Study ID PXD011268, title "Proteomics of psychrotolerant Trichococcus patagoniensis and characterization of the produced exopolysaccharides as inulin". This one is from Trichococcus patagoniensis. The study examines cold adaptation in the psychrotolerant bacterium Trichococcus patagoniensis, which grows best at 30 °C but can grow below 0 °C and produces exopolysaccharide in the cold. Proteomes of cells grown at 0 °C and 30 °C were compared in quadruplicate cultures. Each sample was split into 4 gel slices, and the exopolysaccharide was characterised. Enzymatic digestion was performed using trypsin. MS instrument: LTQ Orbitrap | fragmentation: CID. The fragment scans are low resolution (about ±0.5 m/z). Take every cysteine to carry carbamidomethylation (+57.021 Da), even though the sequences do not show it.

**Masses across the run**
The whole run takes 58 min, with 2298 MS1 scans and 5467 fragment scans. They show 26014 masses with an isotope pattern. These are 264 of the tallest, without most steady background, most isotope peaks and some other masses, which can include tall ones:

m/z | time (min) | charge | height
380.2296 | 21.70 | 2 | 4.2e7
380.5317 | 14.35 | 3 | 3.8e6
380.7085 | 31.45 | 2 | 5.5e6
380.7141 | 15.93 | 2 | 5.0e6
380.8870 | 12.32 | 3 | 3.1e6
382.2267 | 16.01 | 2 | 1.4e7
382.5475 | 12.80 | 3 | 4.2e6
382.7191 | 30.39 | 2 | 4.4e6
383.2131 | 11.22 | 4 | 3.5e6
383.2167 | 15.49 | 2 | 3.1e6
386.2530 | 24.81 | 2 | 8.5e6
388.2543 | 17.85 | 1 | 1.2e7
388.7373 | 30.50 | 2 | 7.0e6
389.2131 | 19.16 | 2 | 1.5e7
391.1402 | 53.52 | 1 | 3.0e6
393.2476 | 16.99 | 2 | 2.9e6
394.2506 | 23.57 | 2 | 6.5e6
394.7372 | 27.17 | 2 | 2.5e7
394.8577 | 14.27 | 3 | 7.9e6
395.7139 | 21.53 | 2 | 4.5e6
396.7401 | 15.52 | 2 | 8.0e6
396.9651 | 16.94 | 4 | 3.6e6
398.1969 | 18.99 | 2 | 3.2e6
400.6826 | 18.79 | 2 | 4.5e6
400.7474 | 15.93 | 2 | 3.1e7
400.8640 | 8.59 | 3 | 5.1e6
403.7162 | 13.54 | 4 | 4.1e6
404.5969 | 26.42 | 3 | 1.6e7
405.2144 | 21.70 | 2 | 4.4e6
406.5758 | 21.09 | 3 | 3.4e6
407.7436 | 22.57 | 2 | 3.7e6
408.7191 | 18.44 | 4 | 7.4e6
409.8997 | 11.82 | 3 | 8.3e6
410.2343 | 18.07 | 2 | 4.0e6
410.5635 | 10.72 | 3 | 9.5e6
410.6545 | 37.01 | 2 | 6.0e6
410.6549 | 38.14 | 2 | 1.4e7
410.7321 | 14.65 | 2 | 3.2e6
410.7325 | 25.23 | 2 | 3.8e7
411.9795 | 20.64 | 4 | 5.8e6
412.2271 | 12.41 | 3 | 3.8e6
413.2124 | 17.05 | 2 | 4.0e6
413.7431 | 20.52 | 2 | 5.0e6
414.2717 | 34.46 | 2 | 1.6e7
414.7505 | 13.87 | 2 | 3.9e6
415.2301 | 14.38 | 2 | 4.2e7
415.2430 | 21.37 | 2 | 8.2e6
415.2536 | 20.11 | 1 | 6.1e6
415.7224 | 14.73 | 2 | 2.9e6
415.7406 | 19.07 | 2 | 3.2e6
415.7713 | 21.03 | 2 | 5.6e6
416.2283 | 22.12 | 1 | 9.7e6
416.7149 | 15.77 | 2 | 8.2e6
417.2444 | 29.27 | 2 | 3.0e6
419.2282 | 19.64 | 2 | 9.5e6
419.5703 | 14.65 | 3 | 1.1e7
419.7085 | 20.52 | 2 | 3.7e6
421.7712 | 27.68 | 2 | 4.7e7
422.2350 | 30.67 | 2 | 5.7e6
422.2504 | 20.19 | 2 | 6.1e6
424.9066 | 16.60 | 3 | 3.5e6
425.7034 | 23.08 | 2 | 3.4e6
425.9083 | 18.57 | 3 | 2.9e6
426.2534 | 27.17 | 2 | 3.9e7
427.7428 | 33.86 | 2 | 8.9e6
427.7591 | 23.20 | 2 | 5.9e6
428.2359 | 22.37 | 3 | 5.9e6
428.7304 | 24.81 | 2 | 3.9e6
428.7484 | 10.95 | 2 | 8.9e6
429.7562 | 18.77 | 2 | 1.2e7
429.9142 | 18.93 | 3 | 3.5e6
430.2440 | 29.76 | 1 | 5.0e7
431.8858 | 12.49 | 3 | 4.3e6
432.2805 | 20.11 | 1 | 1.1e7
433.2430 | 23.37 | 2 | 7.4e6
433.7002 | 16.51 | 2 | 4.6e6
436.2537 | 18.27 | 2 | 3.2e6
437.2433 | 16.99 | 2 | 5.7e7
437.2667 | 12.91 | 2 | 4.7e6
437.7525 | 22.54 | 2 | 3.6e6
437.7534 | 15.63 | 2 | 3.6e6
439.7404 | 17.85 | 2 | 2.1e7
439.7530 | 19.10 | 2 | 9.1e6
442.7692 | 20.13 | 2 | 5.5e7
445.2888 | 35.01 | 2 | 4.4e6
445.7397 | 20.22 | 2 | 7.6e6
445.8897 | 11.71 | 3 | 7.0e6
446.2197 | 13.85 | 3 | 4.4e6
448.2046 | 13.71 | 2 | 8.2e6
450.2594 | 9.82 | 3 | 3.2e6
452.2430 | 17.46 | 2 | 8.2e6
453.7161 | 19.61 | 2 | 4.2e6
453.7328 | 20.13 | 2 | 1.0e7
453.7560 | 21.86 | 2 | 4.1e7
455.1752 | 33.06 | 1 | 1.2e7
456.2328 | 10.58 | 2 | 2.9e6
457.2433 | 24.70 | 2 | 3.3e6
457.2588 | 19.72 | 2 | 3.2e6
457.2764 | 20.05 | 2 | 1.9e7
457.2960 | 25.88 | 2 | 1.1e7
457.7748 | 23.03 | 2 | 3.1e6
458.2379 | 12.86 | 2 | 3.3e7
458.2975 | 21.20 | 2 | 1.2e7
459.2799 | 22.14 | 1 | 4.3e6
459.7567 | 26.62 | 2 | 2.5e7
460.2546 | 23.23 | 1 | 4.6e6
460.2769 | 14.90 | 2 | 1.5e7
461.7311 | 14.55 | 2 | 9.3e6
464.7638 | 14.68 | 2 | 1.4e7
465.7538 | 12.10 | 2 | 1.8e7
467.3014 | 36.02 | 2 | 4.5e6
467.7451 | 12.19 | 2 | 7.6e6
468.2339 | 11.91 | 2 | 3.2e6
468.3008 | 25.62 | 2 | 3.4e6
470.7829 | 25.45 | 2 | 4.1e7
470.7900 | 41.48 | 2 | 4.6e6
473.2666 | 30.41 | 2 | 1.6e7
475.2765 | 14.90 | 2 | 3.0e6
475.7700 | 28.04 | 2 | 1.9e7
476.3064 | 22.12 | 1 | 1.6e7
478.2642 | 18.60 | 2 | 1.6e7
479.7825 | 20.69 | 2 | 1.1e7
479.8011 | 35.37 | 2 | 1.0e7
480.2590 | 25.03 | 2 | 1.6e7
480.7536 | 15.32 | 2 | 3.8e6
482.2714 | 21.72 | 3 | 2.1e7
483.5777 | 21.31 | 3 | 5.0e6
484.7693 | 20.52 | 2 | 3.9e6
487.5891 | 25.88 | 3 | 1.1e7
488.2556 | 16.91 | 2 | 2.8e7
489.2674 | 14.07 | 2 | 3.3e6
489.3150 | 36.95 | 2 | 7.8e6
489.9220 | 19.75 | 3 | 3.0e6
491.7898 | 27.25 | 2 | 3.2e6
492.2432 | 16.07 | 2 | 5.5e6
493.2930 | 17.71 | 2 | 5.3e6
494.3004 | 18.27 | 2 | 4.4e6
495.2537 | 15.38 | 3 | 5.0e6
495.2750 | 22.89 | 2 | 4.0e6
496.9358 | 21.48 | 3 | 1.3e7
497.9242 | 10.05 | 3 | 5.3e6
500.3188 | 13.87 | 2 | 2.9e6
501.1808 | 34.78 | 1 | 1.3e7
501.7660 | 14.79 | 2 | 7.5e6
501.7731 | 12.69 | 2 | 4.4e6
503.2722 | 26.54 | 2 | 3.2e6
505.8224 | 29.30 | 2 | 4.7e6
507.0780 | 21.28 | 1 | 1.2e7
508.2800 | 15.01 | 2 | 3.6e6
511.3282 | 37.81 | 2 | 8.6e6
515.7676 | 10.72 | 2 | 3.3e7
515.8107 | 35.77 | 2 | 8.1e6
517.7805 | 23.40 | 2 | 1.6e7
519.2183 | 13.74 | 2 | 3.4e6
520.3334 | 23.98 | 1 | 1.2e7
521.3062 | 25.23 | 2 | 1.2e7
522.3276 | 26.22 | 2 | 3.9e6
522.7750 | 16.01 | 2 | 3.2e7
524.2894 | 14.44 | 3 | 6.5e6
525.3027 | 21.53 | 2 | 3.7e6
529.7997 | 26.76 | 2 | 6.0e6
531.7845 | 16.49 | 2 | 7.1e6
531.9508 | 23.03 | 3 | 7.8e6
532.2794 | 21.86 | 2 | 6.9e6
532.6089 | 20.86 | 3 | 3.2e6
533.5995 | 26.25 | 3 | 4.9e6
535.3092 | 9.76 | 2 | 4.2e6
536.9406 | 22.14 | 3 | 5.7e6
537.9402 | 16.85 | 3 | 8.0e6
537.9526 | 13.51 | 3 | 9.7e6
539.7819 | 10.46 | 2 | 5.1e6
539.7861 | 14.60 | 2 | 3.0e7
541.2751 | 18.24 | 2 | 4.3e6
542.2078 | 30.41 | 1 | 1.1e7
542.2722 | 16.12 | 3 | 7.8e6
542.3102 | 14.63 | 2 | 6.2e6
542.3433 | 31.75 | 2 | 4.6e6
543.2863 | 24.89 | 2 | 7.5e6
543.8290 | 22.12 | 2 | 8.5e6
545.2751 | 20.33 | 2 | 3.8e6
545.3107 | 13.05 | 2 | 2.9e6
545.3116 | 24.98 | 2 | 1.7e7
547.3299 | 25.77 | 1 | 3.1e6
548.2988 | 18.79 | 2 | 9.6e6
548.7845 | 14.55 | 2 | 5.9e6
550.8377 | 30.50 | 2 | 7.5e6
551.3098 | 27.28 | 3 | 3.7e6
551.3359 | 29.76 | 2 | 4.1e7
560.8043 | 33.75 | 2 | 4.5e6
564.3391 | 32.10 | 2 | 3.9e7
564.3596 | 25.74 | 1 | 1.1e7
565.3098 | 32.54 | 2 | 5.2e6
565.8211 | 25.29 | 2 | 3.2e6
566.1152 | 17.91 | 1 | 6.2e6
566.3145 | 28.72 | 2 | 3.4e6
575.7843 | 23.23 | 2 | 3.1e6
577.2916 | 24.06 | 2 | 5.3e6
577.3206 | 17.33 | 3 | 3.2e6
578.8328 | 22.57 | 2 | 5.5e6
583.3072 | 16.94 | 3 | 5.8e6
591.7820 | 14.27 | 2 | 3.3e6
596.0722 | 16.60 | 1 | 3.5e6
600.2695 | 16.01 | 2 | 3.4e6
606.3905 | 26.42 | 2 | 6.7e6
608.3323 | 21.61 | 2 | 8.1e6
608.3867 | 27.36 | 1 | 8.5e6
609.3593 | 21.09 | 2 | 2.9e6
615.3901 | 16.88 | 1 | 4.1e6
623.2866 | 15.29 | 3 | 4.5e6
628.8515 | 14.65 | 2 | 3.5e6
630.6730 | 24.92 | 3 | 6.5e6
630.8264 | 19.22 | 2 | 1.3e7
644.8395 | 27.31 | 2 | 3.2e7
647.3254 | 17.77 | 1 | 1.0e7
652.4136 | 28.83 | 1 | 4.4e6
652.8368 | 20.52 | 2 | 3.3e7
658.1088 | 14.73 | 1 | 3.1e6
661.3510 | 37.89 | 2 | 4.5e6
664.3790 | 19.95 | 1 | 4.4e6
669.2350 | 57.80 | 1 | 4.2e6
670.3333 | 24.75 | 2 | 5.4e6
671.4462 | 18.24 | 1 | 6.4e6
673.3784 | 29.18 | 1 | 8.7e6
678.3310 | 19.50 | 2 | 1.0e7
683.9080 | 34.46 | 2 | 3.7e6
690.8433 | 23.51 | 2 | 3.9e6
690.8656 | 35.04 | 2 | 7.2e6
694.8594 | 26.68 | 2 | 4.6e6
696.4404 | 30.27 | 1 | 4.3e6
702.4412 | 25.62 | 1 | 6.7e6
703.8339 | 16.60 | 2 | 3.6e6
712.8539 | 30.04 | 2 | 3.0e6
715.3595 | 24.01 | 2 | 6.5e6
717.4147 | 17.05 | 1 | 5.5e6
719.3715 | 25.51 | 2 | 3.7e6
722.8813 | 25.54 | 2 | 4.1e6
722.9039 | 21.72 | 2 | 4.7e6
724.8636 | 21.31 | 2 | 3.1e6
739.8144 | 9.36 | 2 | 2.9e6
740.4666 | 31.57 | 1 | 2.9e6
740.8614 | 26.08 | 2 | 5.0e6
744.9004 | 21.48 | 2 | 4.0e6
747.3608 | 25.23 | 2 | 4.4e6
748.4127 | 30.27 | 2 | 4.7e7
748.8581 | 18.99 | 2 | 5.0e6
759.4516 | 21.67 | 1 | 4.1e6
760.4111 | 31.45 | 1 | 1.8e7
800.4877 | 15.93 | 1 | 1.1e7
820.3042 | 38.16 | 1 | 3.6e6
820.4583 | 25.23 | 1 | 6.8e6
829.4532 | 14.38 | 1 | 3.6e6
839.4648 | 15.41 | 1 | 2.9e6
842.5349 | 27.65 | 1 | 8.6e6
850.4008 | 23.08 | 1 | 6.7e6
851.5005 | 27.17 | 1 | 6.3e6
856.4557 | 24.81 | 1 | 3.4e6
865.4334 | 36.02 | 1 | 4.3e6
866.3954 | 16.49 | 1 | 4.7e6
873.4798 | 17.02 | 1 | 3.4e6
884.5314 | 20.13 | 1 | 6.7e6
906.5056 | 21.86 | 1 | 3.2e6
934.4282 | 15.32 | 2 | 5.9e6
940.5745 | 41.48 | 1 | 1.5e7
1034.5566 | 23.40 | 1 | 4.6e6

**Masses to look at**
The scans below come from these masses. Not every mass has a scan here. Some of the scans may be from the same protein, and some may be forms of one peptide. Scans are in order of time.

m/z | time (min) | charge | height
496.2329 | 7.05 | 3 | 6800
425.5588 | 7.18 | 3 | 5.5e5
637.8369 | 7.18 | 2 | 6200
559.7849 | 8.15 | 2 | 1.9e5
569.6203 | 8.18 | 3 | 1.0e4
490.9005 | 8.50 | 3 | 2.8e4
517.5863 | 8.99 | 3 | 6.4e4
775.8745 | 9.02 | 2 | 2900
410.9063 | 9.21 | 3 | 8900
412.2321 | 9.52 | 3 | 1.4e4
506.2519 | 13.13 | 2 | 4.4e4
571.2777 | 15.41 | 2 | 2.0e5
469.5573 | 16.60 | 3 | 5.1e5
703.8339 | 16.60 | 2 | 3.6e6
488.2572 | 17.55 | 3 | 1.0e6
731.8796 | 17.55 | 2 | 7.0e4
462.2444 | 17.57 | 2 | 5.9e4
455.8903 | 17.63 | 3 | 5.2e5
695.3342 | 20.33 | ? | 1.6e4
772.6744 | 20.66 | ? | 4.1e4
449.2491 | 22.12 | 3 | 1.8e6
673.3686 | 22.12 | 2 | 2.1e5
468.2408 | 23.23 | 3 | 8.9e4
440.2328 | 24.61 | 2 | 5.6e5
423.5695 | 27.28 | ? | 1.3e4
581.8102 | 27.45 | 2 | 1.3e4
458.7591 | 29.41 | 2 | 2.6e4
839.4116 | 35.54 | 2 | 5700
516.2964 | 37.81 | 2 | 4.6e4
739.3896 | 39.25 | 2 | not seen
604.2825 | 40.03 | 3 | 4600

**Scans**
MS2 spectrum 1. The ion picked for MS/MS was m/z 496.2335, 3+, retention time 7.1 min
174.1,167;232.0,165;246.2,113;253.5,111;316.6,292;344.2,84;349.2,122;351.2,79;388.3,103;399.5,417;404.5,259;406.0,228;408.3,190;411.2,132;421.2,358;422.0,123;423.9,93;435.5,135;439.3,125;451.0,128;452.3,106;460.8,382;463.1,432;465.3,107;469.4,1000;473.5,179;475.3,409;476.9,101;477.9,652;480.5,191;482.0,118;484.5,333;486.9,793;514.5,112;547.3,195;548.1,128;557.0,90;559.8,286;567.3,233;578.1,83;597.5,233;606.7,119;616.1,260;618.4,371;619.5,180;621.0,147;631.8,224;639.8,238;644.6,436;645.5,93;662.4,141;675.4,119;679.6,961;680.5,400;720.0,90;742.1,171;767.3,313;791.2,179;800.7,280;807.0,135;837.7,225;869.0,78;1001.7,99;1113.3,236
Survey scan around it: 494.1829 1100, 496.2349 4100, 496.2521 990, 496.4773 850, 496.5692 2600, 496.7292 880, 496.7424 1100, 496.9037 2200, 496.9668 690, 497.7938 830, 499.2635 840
Annotation:
y2 246.2
a3 411.2
b3-H2O 421.2
b3 439.3
y8++ 460.8
b9++ 557.0
b4 567.3
y10++ 606.7
y11++ 679.6
b6 767.3
y7 791.2
Proposed peptide: KM[Oxidation]YKEATEDEAR - 98%
Source protein: AP2 domain-containing protein (C8U37_11430, A0A2T5IHI1)

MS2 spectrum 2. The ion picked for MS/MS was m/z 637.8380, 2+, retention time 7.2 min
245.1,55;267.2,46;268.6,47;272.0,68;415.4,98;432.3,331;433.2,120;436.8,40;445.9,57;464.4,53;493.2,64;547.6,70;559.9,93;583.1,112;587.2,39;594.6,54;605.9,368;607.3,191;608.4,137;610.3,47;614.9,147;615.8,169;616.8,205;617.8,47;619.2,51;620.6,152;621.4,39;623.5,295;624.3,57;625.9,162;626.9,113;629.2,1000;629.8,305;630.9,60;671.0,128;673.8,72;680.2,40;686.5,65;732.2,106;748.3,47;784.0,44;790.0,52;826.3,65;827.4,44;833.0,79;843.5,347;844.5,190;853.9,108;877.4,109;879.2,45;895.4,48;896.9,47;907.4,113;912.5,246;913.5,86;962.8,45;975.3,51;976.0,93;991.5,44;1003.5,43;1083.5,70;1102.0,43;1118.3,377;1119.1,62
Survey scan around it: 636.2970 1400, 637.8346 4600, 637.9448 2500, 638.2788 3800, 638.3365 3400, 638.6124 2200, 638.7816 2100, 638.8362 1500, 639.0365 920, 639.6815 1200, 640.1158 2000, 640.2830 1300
Annotation:
b2-H2O 267.2
y3 432.3
y3 M+1 433.2
y10++ 559.9
prec-H2O++ 629.2
prec-NH3++ 629.8
a7 686.5
b8 843.5
b8 M+1 844.5
y8 877.4
b9 1003.5
b10-NH3 1083.5
y10 1118.3
Proposed peptide: RKISGTAECPR - 95%
Source protein: Large ribosomal subunit protein uL18 (rplR, A0A2T5IP88)

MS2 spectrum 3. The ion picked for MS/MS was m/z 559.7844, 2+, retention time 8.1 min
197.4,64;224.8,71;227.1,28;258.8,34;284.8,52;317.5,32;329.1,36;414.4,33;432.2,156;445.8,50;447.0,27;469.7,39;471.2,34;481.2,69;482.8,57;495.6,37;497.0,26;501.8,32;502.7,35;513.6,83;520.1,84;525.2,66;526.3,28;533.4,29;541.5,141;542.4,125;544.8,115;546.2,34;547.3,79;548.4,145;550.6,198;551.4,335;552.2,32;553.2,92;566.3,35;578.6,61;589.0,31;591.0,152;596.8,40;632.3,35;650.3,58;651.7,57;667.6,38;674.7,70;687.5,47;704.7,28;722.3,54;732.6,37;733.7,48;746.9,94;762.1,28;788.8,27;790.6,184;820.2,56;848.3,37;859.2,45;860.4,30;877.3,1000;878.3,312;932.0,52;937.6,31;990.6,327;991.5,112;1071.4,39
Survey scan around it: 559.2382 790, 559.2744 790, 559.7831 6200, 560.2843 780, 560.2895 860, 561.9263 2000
Compared with scan 2, the neutral mass is about 156.11 Da lighter. Recurring here: that scan's y3 and y8. Shifted by that mass: scan 2's b8 to 687.5 (b7 here).
Annotation:
y3 432.2
b6-NH3 541.5
prec-H2O++ 550.6
y5 632.3
b7 687.5
y7 790.6
y8-NH3 860.4
y8 877.3
y8 M+1 878.3
y9 990.6
y9 M+1 991.5
Proposed peptide: KISGTAECPR - 99%
Source protein: Large ribosomal subunit protein uL18 (rplR, A0A2T5IP88)

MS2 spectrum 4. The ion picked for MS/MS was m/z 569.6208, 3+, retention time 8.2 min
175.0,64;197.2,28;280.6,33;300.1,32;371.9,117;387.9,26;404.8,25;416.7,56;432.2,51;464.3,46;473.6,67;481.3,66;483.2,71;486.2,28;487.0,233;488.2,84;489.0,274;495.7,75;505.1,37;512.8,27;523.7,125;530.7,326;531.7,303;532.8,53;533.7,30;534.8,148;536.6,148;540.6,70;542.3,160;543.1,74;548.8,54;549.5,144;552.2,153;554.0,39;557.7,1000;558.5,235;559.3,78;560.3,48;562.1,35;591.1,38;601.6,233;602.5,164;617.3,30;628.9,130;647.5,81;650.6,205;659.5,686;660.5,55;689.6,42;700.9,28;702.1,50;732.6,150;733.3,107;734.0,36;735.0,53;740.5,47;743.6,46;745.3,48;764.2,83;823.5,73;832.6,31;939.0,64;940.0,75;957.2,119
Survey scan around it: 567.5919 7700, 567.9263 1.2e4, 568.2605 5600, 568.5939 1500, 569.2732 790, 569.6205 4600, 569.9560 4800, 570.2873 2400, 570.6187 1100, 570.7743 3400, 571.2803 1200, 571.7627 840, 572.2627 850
Annotation:
y1 175.0
y8++ 416.7
y14+++ 489.0
b4 505.1
y10++ 530.7
y12++ 601.6
y5 617.3
b6 647.5
y13-H2O++ 650.6
y13++ 659.5
y8 832.6
Proposed peptide: EIM[Oxidation]DAANNSGASVKKR - 99%
Source protein: Small ribosomal subunit protein uS7 (rpsG, A0A2T5IPA7)

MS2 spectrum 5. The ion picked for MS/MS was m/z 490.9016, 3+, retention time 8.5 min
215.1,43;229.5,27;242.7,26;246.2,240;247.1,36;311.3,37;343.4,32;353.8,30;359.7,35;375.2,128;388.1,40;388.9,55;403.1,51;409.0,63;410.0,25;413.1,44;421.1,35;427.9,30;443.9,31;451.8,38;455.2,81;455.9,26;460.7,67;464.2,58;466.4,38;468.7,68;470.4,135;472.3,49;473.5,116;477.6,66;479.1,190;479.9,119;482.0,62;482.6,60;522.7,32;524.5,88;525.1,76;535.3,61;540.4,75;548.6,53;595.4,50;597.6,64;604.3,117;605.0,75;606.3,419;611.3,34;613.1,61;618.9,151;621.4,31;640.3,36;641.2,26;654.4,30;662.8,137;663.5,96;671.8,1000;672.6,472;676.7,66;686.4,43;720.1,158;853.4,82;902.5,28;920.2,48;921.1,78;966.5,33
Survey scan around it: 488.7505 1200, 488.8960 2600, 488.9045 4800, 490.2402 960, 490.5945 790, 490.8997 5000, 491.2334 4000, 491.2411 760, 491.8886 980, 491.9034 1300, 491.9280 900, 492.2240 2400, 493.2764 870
Compared with scan 1, the neutral mass is about 16.00 Da lighter. Recurring here: that scan's y2, y8++ and y10++. Moved by the same mass, divided by the ion's charge: that scan's y11++ to 671.8.
Annotation:
y2 246.2
y3 375.2
y8++ 460.7
y9++ 524.5
b10-H2O++ 604.3
y10++ 606.3
y5 618.9
y11-H2O++ 662.8
y11++ 671.8
y6 720.1
y8 920.2
Proposed peptide: KMYKEATEDEAR - 99%
Source protein: AP2 domain-containing protein (C8U37_11430, A0A2T5IHI1)

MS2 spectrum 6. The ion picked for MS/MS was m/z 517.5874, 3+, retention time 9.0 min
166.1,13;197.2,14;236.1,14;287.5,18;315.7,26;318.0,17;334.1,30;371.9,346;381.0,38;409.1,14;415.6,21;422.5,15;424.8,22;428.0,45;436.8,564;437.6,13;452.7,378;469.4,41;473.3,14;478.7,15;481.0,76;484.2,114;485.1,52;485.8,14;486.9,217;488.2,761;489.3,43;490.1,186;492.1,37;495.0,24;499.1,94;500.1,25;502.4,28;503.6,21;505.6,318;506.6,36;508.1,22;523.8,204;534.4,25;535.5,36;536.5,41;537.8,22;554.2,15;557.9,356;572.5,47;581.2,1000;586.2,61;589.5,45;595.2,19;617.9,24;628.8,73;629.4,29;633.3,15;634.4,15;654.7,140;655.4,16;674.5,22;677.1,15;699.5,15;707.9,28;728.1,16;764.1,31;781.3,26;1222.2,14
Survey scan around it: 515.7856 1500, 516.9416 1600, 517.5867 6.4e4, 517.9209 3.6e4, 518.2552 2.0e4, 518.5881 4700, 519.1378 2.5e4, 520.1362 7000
Relative to scan 4, the neutral mass is about 156.10 Da lighter. Moved by the same mass, divided by the ion's charge: scan 4's y10++ to 452.7 (y9++ here), y12++ to 523.8 (y11++ here), y13++ to 581.2 (y12++ here), y14+++ to 436.8 (y13+++ here).
Annotation:
y13+++ 436.8
y9++ 452.7
y10++ 488.2
y11++ 523.8
y12++ 581.2
y13++ 654.7
Proposed peptide: EIM[Oxidation]DAANNSGASVKK - 90%
Source protein: Small ribosomal subunit protein uS7 (rpsG, A0A2T5IPA7)

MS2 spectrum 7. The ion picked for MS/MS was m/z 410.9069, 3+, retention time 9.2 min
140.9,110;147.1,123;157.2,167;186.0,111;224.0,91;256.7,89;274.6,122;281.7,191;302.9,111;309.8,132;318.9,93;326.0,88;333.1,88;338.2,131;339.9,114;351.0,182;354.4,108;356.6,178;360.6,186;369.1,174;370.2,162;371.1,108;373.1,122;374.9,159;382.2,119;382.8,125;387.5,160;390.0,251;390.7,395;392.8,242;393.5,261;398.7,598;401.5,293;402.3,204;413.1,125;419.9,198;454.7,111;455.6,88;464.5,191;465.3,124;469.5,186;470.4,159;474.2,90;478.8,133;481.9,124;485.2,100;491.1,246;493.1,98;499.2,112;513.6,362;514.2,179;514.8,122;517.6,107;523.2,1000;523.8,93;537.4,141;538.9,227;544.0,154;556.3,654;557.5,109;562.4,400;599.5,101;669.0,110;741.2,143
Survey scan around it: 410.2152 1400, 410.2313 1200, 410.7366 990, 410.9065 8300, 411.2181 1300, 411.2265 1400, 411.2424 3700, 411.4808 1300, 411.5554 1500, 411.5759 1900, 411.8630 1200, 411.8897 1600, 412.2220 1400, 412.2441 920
Annotation:
y1 147.1
y6++ 338.2
b9++ 478.8
b5 556.3
b5 M+1 557.5
y5 562.4
Proposed peptide: KIEGKITEGQK - 30%
Source protein: Orotate phosphoribosyltransferase (pyrE, A0A2T5IL27), if the peptide is right

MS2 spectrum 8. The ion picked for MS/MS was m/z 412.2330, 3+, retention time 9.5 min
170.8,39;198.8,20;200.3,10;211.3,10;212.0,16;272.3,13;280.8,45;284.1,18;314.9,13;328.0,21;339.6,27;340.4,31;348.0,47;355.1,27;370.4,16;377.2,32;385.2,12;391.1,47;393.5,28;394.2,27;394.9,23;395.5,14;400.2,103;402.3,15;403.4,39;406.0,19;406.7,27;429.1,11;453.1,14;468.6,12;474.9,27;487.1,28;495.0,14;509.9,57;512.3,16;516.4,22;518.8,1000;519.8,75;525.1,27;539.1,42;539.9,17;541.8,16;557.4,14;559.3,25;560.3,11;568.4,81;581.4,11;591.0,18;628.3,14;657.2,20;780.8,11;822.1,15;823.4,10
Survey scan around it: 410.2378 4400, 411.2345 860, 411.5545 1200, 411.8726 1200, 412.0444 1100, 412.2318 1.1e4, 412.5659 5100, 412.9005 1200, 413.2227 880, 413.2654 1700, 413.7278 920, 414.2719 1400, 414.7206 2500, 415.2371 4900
Annotation:
y8++ 518.8
y9++ 568.4
Proposed peptide: VVTLM[Oxidation]DKKER - 99%
Source protein: Hypoxanthine phosphoribosyltransferase (C8U37_10339, A0A2T5IP94)

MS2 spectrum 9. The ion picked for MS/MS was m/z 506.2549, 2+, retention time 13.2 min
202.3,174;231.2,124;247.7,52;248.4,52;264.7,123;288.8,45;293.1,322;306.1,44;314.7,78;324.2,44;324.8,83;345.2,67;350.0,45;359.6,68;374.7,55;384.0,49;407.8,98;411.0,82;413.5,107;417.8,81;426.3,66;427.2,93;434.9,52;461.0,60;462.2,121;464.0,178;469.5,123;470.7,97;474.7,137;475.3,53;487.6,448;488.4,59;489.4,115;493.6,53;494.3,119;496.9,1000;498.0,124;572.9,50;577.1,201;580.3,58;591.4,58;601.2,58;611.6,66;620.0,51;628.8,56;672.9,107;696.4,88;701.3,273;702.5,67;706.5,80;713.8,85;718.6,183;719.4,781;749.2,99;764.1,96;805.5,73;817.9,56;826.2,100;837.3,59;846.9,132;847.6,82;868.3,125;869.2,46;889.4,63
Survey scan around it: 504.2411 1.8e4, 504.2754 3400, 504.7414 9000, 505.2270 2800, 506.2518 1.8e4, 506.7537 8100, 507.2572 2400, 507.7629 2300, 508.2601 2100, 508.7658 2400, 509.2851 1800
Annotation:
y2-NH3 231.2
b2 293.1
y4 462.2
prec-H2O++ 496.9
y5 591.4
y6-H2O 701.3
y6-H2O M+1 702.5
y6 719.4
b6 764.1
Proposed peptide: YEQETLTK - 45%
Source protein: LemA protein (C8U37_11740, A0A2T5IF42), if the peptide is right

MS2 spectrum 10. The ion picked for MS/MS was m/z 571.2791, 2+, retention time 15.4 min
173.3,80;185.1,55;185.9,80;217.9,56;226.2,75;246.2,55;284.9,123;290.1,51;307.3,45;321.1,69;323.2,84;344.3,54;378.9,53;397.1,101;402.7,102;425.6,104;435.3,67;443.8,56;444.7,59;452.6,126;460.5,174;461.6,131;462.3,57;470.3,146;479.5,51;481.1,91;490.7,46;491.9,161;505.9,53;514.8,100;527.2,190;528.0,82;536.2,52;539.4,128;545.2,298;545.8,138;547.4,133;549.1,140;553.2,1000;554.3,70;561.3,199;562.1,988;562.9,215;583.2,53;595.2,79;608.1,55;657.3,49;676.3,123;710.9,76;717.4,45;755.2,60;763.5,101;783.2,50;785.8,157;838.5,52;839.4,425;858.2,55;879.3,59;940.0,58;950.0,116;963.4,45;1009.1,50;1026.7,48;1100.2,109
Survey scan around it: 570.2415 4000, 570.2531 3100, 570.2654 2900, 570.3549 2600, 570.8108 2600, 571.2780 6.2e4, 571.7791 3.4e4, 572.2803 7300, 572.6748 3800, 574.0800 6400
Annotation:
b2-NH3 185.1
y2 246.2
b3-H2O 284.9
y4 460.5
y5 547.4
prec-H2O++ 562.1
b5 595.2
y6 676.3
b7 783.2
y7 839.4
b8-NH3 879.3
Proposed peptide: NSTYESTIAR - 99%
Source protein: Uridine kinase (C8U37_108121, A0A2T5IL73)

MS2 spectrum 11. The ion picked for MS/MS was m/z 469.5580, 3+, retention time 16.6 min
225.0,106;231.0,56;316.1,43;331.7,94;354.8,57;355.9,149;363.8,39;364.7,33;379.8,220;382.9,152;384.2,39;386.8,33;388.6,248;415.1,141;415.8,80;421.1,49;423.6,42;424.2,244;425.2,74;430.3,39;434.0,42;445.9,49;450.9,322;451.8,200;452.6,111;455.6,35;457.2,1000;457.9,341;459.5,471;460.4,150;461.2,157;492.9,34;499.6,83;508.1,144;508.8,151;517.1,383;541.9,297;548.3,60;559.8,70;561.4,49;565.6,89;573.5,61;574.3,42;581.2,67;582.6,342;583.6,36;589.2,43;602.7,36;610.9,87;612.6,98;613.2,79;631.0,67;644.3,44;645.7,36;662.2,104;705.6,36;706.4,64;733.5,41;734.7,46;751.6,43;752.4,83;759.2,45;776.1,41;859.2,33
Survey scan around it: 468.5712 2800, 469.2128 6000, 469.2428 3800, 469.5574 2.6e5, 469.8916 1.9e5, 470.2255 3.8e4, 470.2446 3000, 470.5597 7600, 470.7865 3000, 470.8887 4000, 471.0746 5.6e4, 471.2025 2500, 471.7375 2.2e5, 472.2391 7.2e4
Annotation:
b2-H2O 225.0
y7++ 331.7
y8-H2O++ 379.8
y8++ 388.6
y9++ 424.2
y10-H2O++ 450.9
y10++ 459.5
y5 461.2
y11++ 517.1
y6 548.3
y12++ 582.6
y7 662.2
b8 859.2
Proposed peptide: EIMDAANNSGASVK - 99%
Source protein: Small ribosomal subunit protein uS7 (rpsG, A0A2T5IPA7)

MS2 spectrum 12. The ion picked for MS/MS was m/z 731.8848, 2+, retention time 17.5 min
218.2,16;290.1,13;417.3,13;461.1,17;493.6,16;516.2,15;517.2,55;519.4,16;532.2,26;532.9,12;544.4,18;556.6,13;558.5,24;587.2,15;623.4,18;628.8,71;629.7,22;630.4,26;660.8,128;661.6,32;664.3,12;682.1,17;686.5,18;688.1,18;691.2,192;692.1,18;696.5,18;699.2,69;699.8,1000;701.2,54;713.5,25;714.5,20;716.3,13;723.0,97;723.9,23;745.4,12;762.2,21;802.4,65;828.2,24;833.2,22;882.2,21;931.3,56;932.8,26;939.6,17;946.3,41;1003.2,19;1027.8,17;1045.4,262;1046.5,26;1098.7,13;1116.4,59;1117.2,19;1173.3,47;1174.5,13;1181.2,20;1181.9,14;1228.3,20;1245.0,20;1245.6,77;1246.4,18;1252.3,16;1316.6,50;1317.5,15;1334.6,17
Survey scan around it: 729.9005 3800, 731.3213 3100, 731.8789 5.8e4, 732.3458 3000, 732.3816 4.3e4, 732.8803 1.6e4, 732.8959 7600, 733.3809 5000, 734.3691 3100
Annotation:
y5 517.2
b5 532.2
y6 630.4
y12++ 660.8
y7 701.2
prec-H2O++ 723.0
b7 762.2
y8 802.4
b8 833.2
y9 931.3
b9 946.3
y10 1045.4
y10 M+1 1046.5
b11 1116.4
b11 M+1 1117.2
b12 1245.6
b13 1316.6
b13 M+1 1317.5
Proposed peptide: AAM[Oxidation]KNETALGLEAK - 99%
Source protein: Adenylate kinase (adk, A0A2T5IP74)

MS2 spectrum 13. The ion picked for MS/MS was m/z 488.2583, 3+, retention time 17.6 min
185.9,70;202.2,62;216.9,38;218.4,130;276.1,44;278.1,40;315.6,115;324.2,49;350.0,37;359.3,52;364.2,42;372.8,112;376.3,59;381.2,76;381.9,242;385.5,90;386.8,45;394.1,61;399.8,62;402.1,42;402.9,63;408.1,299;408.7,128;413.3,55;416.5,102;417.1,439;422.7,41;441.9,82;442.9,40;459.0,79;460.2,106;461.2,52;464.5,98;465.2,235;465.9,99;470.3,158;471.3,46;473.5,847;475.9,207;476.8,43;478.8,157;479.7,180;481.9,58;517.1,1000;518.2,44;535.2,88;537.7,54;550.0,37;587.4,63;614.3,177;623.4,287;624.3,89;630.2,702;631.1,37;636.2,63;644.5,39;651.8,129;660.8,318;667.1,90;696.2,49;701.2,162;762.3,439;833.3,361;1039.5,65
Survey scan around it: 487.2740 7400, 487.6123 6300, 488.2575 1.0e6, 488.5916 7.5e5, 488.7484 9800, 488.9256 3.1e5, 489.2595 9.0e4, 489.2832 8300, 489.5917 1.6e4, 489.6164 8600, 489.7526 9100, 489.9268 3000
The same neutral mass as scan 12, in a different charge state and at about the same time. The peaks in common include that scan's b7, b8, y5, y6, y7 and y12++.
Annotation:
y6++ 315.6
b7-H2O++ 372.8
b7++ 381.9
b8-H2O++ 408.1
b8++ 417.1
y4 460.2
y13+++ or b9-H2O++ 464.5
b9++ 473.5
y5 517.1
y5 M+1 518.2
y11++ 587.4
b12-H2O++ 614.3
b12++ 623.4
y6 630.2
y6 M+1 631.1
y12-H2O++ 651.8
y12++ 660.8
y7 701.2
b7 762.3
b8 833.3
Proposed peptide: AAM[Oxidation]KNETALGLEAK - 99%
Source protein: Adenylate kinase (adk, A0A2T5IP74)

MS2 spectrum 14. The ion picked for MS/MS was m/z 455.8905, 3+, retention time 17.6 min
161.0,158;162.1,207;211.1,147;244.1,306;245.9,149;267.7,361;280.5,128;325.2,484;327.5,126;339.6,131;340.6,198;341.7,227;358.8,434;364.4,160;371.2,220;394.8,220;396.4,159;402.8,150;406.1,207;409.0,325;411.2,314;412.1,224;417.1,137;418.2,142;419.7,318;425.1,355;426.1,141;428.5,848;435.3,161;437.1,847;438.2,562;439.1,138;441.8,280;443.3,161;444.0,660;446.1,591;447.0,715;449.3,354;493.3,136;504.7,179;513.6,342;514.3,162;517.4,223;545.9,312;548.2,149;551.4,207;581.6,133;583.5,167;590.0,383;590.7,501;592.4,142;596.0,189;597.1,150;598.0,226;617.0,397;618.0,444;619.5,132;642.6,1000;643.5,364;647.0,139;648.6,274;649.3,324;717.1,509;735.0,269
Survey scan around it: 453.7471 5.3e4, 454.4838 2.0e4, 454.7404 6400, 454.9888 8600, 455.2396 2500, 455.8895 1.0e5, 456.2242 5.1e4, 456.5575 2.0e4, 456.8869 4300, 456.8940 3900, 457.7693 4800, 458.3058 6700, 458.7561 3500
Annotation: none
Proposed peptide: unidentified

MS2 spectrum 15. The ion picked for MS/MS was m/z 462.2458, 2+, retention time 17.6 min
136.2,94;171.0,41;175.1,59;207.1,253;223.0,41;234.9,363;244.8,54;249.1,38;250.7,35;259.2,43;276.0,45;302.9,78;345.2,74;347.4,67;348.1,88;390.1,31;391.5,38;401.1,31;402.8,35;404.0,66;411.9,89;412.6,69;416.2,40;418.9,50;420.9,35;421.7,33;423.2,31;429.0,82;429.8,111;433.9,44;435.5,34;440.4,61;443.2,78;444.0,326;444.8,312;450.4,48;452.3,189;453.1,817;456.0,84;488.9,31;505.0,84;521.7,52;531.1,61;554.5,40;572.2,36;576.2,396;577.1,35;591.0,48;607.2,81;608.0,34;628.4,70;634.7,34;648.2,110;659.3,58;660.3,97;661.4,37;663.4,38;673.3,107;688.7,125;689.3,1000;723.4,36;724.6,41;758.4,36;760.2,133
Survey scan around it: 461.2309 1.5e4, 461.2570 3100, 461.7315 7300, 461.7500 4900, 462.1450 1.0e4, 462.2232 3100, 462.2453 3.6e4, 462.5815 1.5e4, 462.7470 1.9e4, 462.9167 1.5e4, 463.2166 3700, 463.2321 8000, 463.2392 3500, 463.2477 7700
Annotation:
a2 207.1
b2 234.9
b3 348.1
y4 390.1
b4-H2O 401.1
prec-H2O++ 453.1
y5 505.0
y6 576.2
a7 648.2
y7 689.3
y8 760.2
Proposed peptide: YALADAATK - 70%
Source protein: Nuclease-like protein (C8U37_10280, A0A2T5IQ73), if the peptide is right

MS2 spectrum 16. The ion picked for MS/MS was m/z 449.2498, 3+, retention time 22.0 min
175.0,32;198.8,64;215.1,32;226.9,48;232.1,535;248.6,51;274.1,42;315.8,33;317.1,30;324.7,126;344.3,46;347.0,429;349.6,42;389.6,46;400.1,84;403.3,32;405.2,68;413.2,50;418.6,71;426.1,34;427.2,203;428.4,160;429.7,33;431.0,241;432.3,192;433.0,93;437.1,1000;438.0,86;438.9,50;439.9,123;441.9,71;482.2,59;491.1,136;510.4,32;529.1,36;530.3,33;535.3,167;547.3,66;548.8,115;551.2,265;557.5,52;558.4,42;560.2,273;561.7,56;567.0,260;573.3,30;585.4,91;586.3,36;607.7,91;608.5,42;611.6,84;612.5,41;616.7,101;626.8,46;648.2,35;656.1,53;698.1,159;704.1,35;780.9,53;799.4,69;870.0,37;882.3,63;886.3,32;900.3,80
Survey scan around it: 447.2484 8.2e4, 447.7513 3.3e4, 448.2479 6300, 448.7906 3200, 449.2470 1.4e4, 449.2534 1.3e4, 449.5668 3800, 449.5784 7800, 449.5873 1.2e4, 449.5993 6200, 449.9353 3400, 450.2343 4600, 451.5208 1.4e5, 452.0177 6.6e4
Annotation:
y1 175.0
b2 226.9
y2 232.1
y6++ 324.7
y3 347.0
b6++ 349.6
b7++ 400.1
b9-H2O++ 491.1
y5 547.3
b10-H2O++ 548.8
y10-H2O++ 551.2
y10++ 560.2
y11-H2O++ 607.7
y11++ 616.7
y6 648.2
b6 698.1
b7 799.4
b8 900.3
Proposed peptide: ILKDLDTTVDGR - 99%
Source protein: Hypoxanthine phosphoribosyltransferase (C8U37_10339, A0A2T5IP94)

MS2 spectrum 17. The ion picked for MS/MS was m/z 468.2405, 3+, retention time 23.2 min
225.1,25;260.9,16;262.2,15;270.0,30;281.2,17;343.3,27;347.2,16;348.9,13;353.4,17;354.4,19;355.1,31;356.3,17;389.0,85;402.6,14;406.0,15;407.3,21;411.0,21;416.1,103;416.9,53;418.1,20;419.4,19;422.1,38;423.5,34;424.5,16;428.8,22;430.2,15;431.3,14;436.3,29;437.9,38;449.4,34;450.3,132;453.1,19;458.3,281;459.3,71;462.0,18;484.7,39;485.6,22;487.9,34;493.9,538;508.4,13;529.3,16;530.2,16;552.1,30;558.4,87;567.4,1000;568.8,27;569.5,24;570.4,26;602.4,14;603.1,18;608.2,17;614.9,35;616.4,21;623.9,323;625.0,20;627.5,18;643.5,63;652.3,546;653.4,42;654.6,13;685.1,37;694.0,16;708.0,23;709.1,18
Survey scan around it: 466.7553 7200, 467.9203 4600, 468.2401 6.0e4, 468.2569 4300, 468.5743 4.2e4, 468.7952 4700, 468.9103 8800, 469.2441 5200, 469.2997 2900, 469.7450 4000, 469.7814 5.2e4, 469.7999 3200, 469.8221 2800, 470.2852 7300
Annotation:
b3 270.0
a4 389.0
y11+++ 416.1
y8++ 458.3
b5 487.9
y9++ 493.9
y10-H2O++ or y10-NH3++ 558.4
y10++ 567.4
y11++ 623.9
y12++ 652.3
y6 685.1
Proposed peptide: VGLFATEGTHQSR - 99%
Source protein: Aspartate racemase (C8U37_101107, A0A2T5IR19)

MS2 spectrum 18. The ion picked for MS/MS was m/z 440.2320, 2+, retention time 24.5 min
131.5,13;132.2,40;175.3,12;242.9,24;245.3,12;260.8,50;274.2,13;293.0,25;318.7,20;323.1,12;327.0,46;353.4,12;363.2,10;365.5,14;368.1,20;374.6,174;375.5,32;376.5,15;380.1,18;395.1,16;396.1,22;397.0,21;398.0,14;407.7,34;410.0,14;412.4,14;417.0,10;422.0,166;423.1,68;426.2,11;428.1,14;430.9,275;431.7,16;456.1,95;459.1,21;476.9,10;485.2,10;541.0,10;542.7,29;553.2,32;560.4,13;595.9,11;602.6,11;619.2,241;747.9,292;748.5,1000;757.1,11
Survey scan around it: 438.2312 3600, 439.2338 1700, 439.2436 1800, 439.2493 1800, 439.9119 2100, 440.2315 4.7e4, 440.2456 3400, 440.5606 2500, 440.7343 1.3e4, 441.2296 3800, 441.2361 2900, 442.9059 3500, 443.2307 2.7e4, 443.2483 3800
Annotation:
y1 132.2
y2-H2O 242.9
y2 260.8
b3 327.0
b6++ 374.6
prec-H2O++ 430.9
b4 456.1
y4 553.2
b5 619.2
b6 748.5
Proposed peptide: RAVEYEI - 60%
Source protein: AP2 domain-containing protein (C8U37_11430, A0A2T5IHI1), if the peptide is right

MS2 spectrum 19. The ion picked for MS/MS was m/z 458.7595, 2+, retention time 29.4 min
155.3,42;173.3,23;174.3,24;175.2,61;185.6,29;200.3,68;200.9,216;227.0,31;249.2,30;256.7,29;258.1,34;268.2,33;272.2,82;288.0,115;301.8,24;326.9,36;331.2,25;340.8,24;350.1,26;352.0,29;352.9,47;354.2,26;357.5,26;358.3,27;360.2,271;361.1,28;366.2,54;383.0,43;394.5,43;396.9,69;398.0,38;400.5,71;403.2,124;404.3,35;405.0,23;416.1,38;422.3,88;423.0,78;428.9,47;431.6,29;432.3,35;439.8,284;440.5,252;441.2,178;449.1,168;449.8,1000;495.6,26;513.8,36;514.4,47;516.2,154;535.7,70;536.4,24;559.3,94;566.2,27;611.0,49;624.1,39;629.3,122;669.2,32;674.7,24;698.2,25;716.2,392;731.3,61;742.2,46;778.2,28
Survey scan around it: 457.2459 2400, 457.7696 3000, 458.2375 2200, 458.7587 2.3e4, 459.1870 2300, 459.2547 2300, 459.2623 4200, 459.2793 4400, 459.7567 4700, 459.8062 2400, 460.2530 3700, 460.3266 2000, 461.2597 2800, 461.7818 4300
Annotation:
b2 200.9
b3 or y2 288.0
y3 403.2
y3 M+1 404.3
prec-H2O++ 449.8
y4 516.2
y5 or b6 629.3
y6 716.2
b7 742.2
Proposed peptide: AESLIDIR - 99%
Source protein: ATP synthase gamma chain (atpG, A0A2T5IN58)

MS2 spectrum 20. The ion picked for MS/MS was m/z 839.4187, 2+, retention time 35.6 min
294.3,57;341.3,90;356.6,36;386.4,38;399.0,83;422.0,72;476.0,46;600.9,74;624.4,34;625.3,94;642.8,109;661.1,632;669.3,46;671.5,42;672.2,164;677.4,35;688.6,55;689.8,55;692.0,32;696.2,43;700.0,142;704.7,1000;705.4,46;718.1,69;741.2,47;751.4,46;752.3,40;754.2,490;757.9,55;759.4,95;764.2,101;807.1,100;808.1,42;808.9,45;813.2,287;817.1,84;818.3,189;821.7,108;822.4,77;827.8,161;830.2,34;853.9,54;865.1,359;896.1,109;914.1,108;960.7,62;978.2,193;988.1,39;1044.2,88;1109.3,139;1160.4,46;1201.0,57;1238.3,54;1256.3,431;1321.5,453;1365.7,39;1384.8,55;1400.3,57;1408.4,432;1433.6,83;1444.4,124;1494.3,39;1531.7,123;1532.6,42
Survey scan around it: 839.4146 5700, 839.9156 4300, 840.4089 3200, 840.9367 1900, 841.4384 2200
Annotation:
y3 422.0
y11++ 661.1
b7 700.0
y12++ 704.7
y13++ 754.2
y6 764.2
b8 813.2
prec-H2O++ 830.2
y7 865.1
b9-H2O 896.1
b9 914.1
y8 978.2
y9 1109.3
b12-H2O 1238.3
b12 1256.3
y11 1321.5
y12 1408.4
b14 1531.7
b14 M+1 1532.6
Proposed peptide: GLVSPDMLTNDIQM[Oxidation]K - 99%
Source protein: Trigger factor (tig, A0A2T5ILQ5)

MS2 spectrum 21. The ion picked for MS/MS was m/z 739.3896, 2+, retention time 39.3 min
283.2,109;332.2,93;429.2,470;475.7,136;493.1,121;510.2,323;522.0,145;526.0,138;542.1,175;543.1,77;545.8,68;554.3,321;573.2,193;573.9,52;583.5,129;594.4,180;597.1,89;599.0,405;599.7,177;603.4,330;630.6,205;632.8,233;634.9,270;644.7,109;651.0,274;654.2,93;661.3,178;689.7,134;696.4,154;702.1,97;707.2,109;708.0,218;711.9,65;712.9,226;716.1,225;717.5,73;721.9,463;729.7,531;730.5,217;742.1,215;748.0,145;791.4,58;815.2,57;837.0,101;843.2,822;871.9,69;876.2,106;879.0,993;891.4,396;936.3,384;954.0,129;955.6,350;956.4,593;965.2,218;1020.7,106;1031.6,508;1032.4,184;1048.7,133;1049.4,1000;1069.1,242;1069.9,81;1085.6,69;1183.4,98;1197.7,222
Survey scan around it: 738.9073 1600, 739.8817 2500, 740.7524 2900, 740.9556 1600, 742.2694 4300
Annotation:
y4 332.2
y5 429.2
b4 522.0
y6 542.1
y6 M+1 543.1
y7 599.0
b5 634.9
b6 748.0
y9 843.2
b8 936.3
y10 956.4
b9 1049.4
y12 1183.4
Proposed peptide: M[Oxidation]M[Oxidation]NLIIMGLPGAGK - 90%
Source protein: Adenylate kinase (adk, A0A2T5IP74)

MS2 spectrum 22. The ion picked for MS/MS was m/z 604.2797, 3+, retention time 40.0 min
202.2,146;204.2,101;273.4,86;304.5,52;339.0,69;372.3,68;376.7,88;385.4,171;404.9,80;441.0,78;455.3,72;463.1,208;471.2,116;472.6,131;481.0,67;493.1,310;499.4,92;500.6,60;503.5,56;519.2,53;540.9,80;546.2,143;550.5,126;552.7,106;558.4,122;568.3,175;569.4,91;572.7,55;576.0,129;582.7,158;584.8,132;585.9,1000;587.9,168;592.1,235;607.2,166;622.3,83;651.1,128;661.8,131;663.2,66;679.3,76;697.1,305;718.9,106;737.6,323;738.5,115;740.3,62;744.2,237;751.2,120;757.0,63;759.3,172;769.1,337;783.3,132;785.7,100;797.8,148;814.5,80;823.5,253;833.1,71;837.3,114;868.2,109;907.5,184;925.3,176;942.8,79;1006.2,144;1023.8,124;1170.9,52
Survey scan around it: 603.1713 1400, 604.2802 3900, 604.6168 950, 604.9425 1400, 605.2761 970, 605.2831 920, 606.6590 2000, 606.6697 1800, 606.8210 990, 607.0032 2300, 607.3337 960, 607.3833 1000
Annotation:
y6++ 385.4
b5-H2O 471.2
b9++ 472.6
y4 493.1
y8++ 499.4
y5 622.3
y11++ 661.8
y12++ 718.9
b14++ 759.3
y6 769.1
y14++ 797.8
b8 814.5
y7 868.2
Proposed peptide: ESTGNDPLEVFEQAM[Oxidation]K - 99%
Source protein: Small ribosomal subunit protein uS7 (rpsG, A0A2T5IPA7)

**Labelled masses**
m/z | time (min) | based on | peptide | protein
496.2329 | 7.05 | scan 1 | KM[Oxidation]YKEATEDEAR | AP2 domain-containing protein (A0A2T5IHI1)
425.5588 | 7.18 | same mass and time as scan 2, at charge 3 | RKISGTAECPR | rplR
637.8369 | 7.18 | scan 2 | RKISGTAECPR | rplR
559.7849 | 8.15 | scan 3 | KISGTAECPR | rplR
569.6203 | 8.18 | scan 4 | EIM[Oxidation]DAANNSGASVKKR | rpsG
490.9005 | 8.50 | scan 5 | KMYKEATEDEAR | AP2 domain-containing protein (A0A2T5IHI1)
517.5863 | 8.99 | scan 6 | EIM[Oxidation]DAANNSGASVKK | rpsG
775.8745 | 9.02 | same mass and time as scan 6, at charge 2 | EIM[Oxidation]DAANNSGASVKK | rpsG
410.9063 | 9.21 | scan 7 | KIEGKITEGQK (only a guess) | pyrE, if the peptide is right
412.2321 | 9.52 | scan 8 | VVTLM[Oxidation]DKKER | Hypoxanthine phosphoribosyltransferase (A0A2T5IP94)
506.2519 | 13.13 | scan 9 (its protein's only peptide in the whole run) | YEQETLTK (only a guess) | LemA protein (A0A2T5IF42), if the peptide is right (rests on one peptide)
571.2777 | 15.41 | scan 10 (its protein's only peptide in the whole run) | NSTYESTIAR | Uridine kinase (A0A2T5IL73) (rests on one peptide)
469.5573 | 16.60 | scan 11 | EIMDAANNSGASVK | rpsG
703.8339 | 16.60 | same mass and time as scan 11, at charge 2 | EIMDAANNSGASVK | rpsG
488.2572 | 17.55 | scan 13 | AAM[Oxidation]KNETALGLEAK | adk
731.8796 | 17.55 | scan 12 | AAM[Oxidation]KNETALGLEAK | adk
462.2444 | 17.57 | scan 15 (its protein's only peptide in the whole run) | YALADAATK (uncertain) | Nuclease-like protein (A0A2T5IQ73), if the peptide is right (rests on one peptide)
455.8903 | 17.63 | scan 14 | not assigned | -
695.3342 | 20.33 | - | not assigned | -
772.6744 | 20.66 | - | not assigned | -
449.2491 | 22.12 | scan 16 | ILKDLDTTVDGR | Hypoxanthine phosphoribosyltransferase (A0A2T5IP94)
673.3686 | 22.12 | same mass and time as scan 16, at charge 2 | ILKDLDTTVDGR | Hypoxanthine phosphoribosyltransferase (A0A2T5IP94)
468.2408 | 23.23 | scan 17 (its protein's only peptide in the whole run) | VGLFATEGTHQSR | Aspartate racemase (A0A2T5IR19) (rests on one peptide)
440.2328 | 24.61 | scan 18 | RAVEYEI (uncertain) | AP2 domain-containing protein (A0A2T5IHI1), if the peptide is right
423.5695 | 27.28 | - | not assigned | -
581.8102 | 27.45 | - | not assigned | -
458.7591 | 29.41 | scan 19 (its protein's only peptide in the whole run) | AESLIDIR | atpG (rests on one peptide)
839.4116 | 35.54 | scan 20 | GLVSPDMLTNDIQM[Oxidation]K | tig
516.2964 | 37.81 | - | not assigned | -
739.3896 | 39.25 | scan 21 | M[Oxidation]M[Oxidation]NLIIMGLPGAGK | adk
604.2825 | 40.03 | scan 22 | ESTGNDPLEVFEQAM[Oxidation]K | rpsG

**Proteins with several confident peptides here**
- Scans 2 and 3: 2 peptides of Large ribosomal subunit protein uL18 (rplR, A0A2T5IP88). These scans cover residues 20-30 of its 118 residues.
- Scans 4, 6, 11 and 22: 4 peptides of Small ribosomal subunit protein uS7 (rpsG, A0A2T5IPA7). These scans cover residues 52-67 and 123-138 of its 156 residues.
- Scans 8 and 16: 2 peptides of Hypoxanthine phosphoribosyltransferase (C8U37_10339, A0A2T5IP94). These scans cover residues 82-93 and 125-134 of its 179 residues.
- Scans 12, 13 and 21: 2 peptides of Adenylate kinase (adk, A0A2T5IP74). These scans cover residues 1-14 and 38-51 of its 215 residues.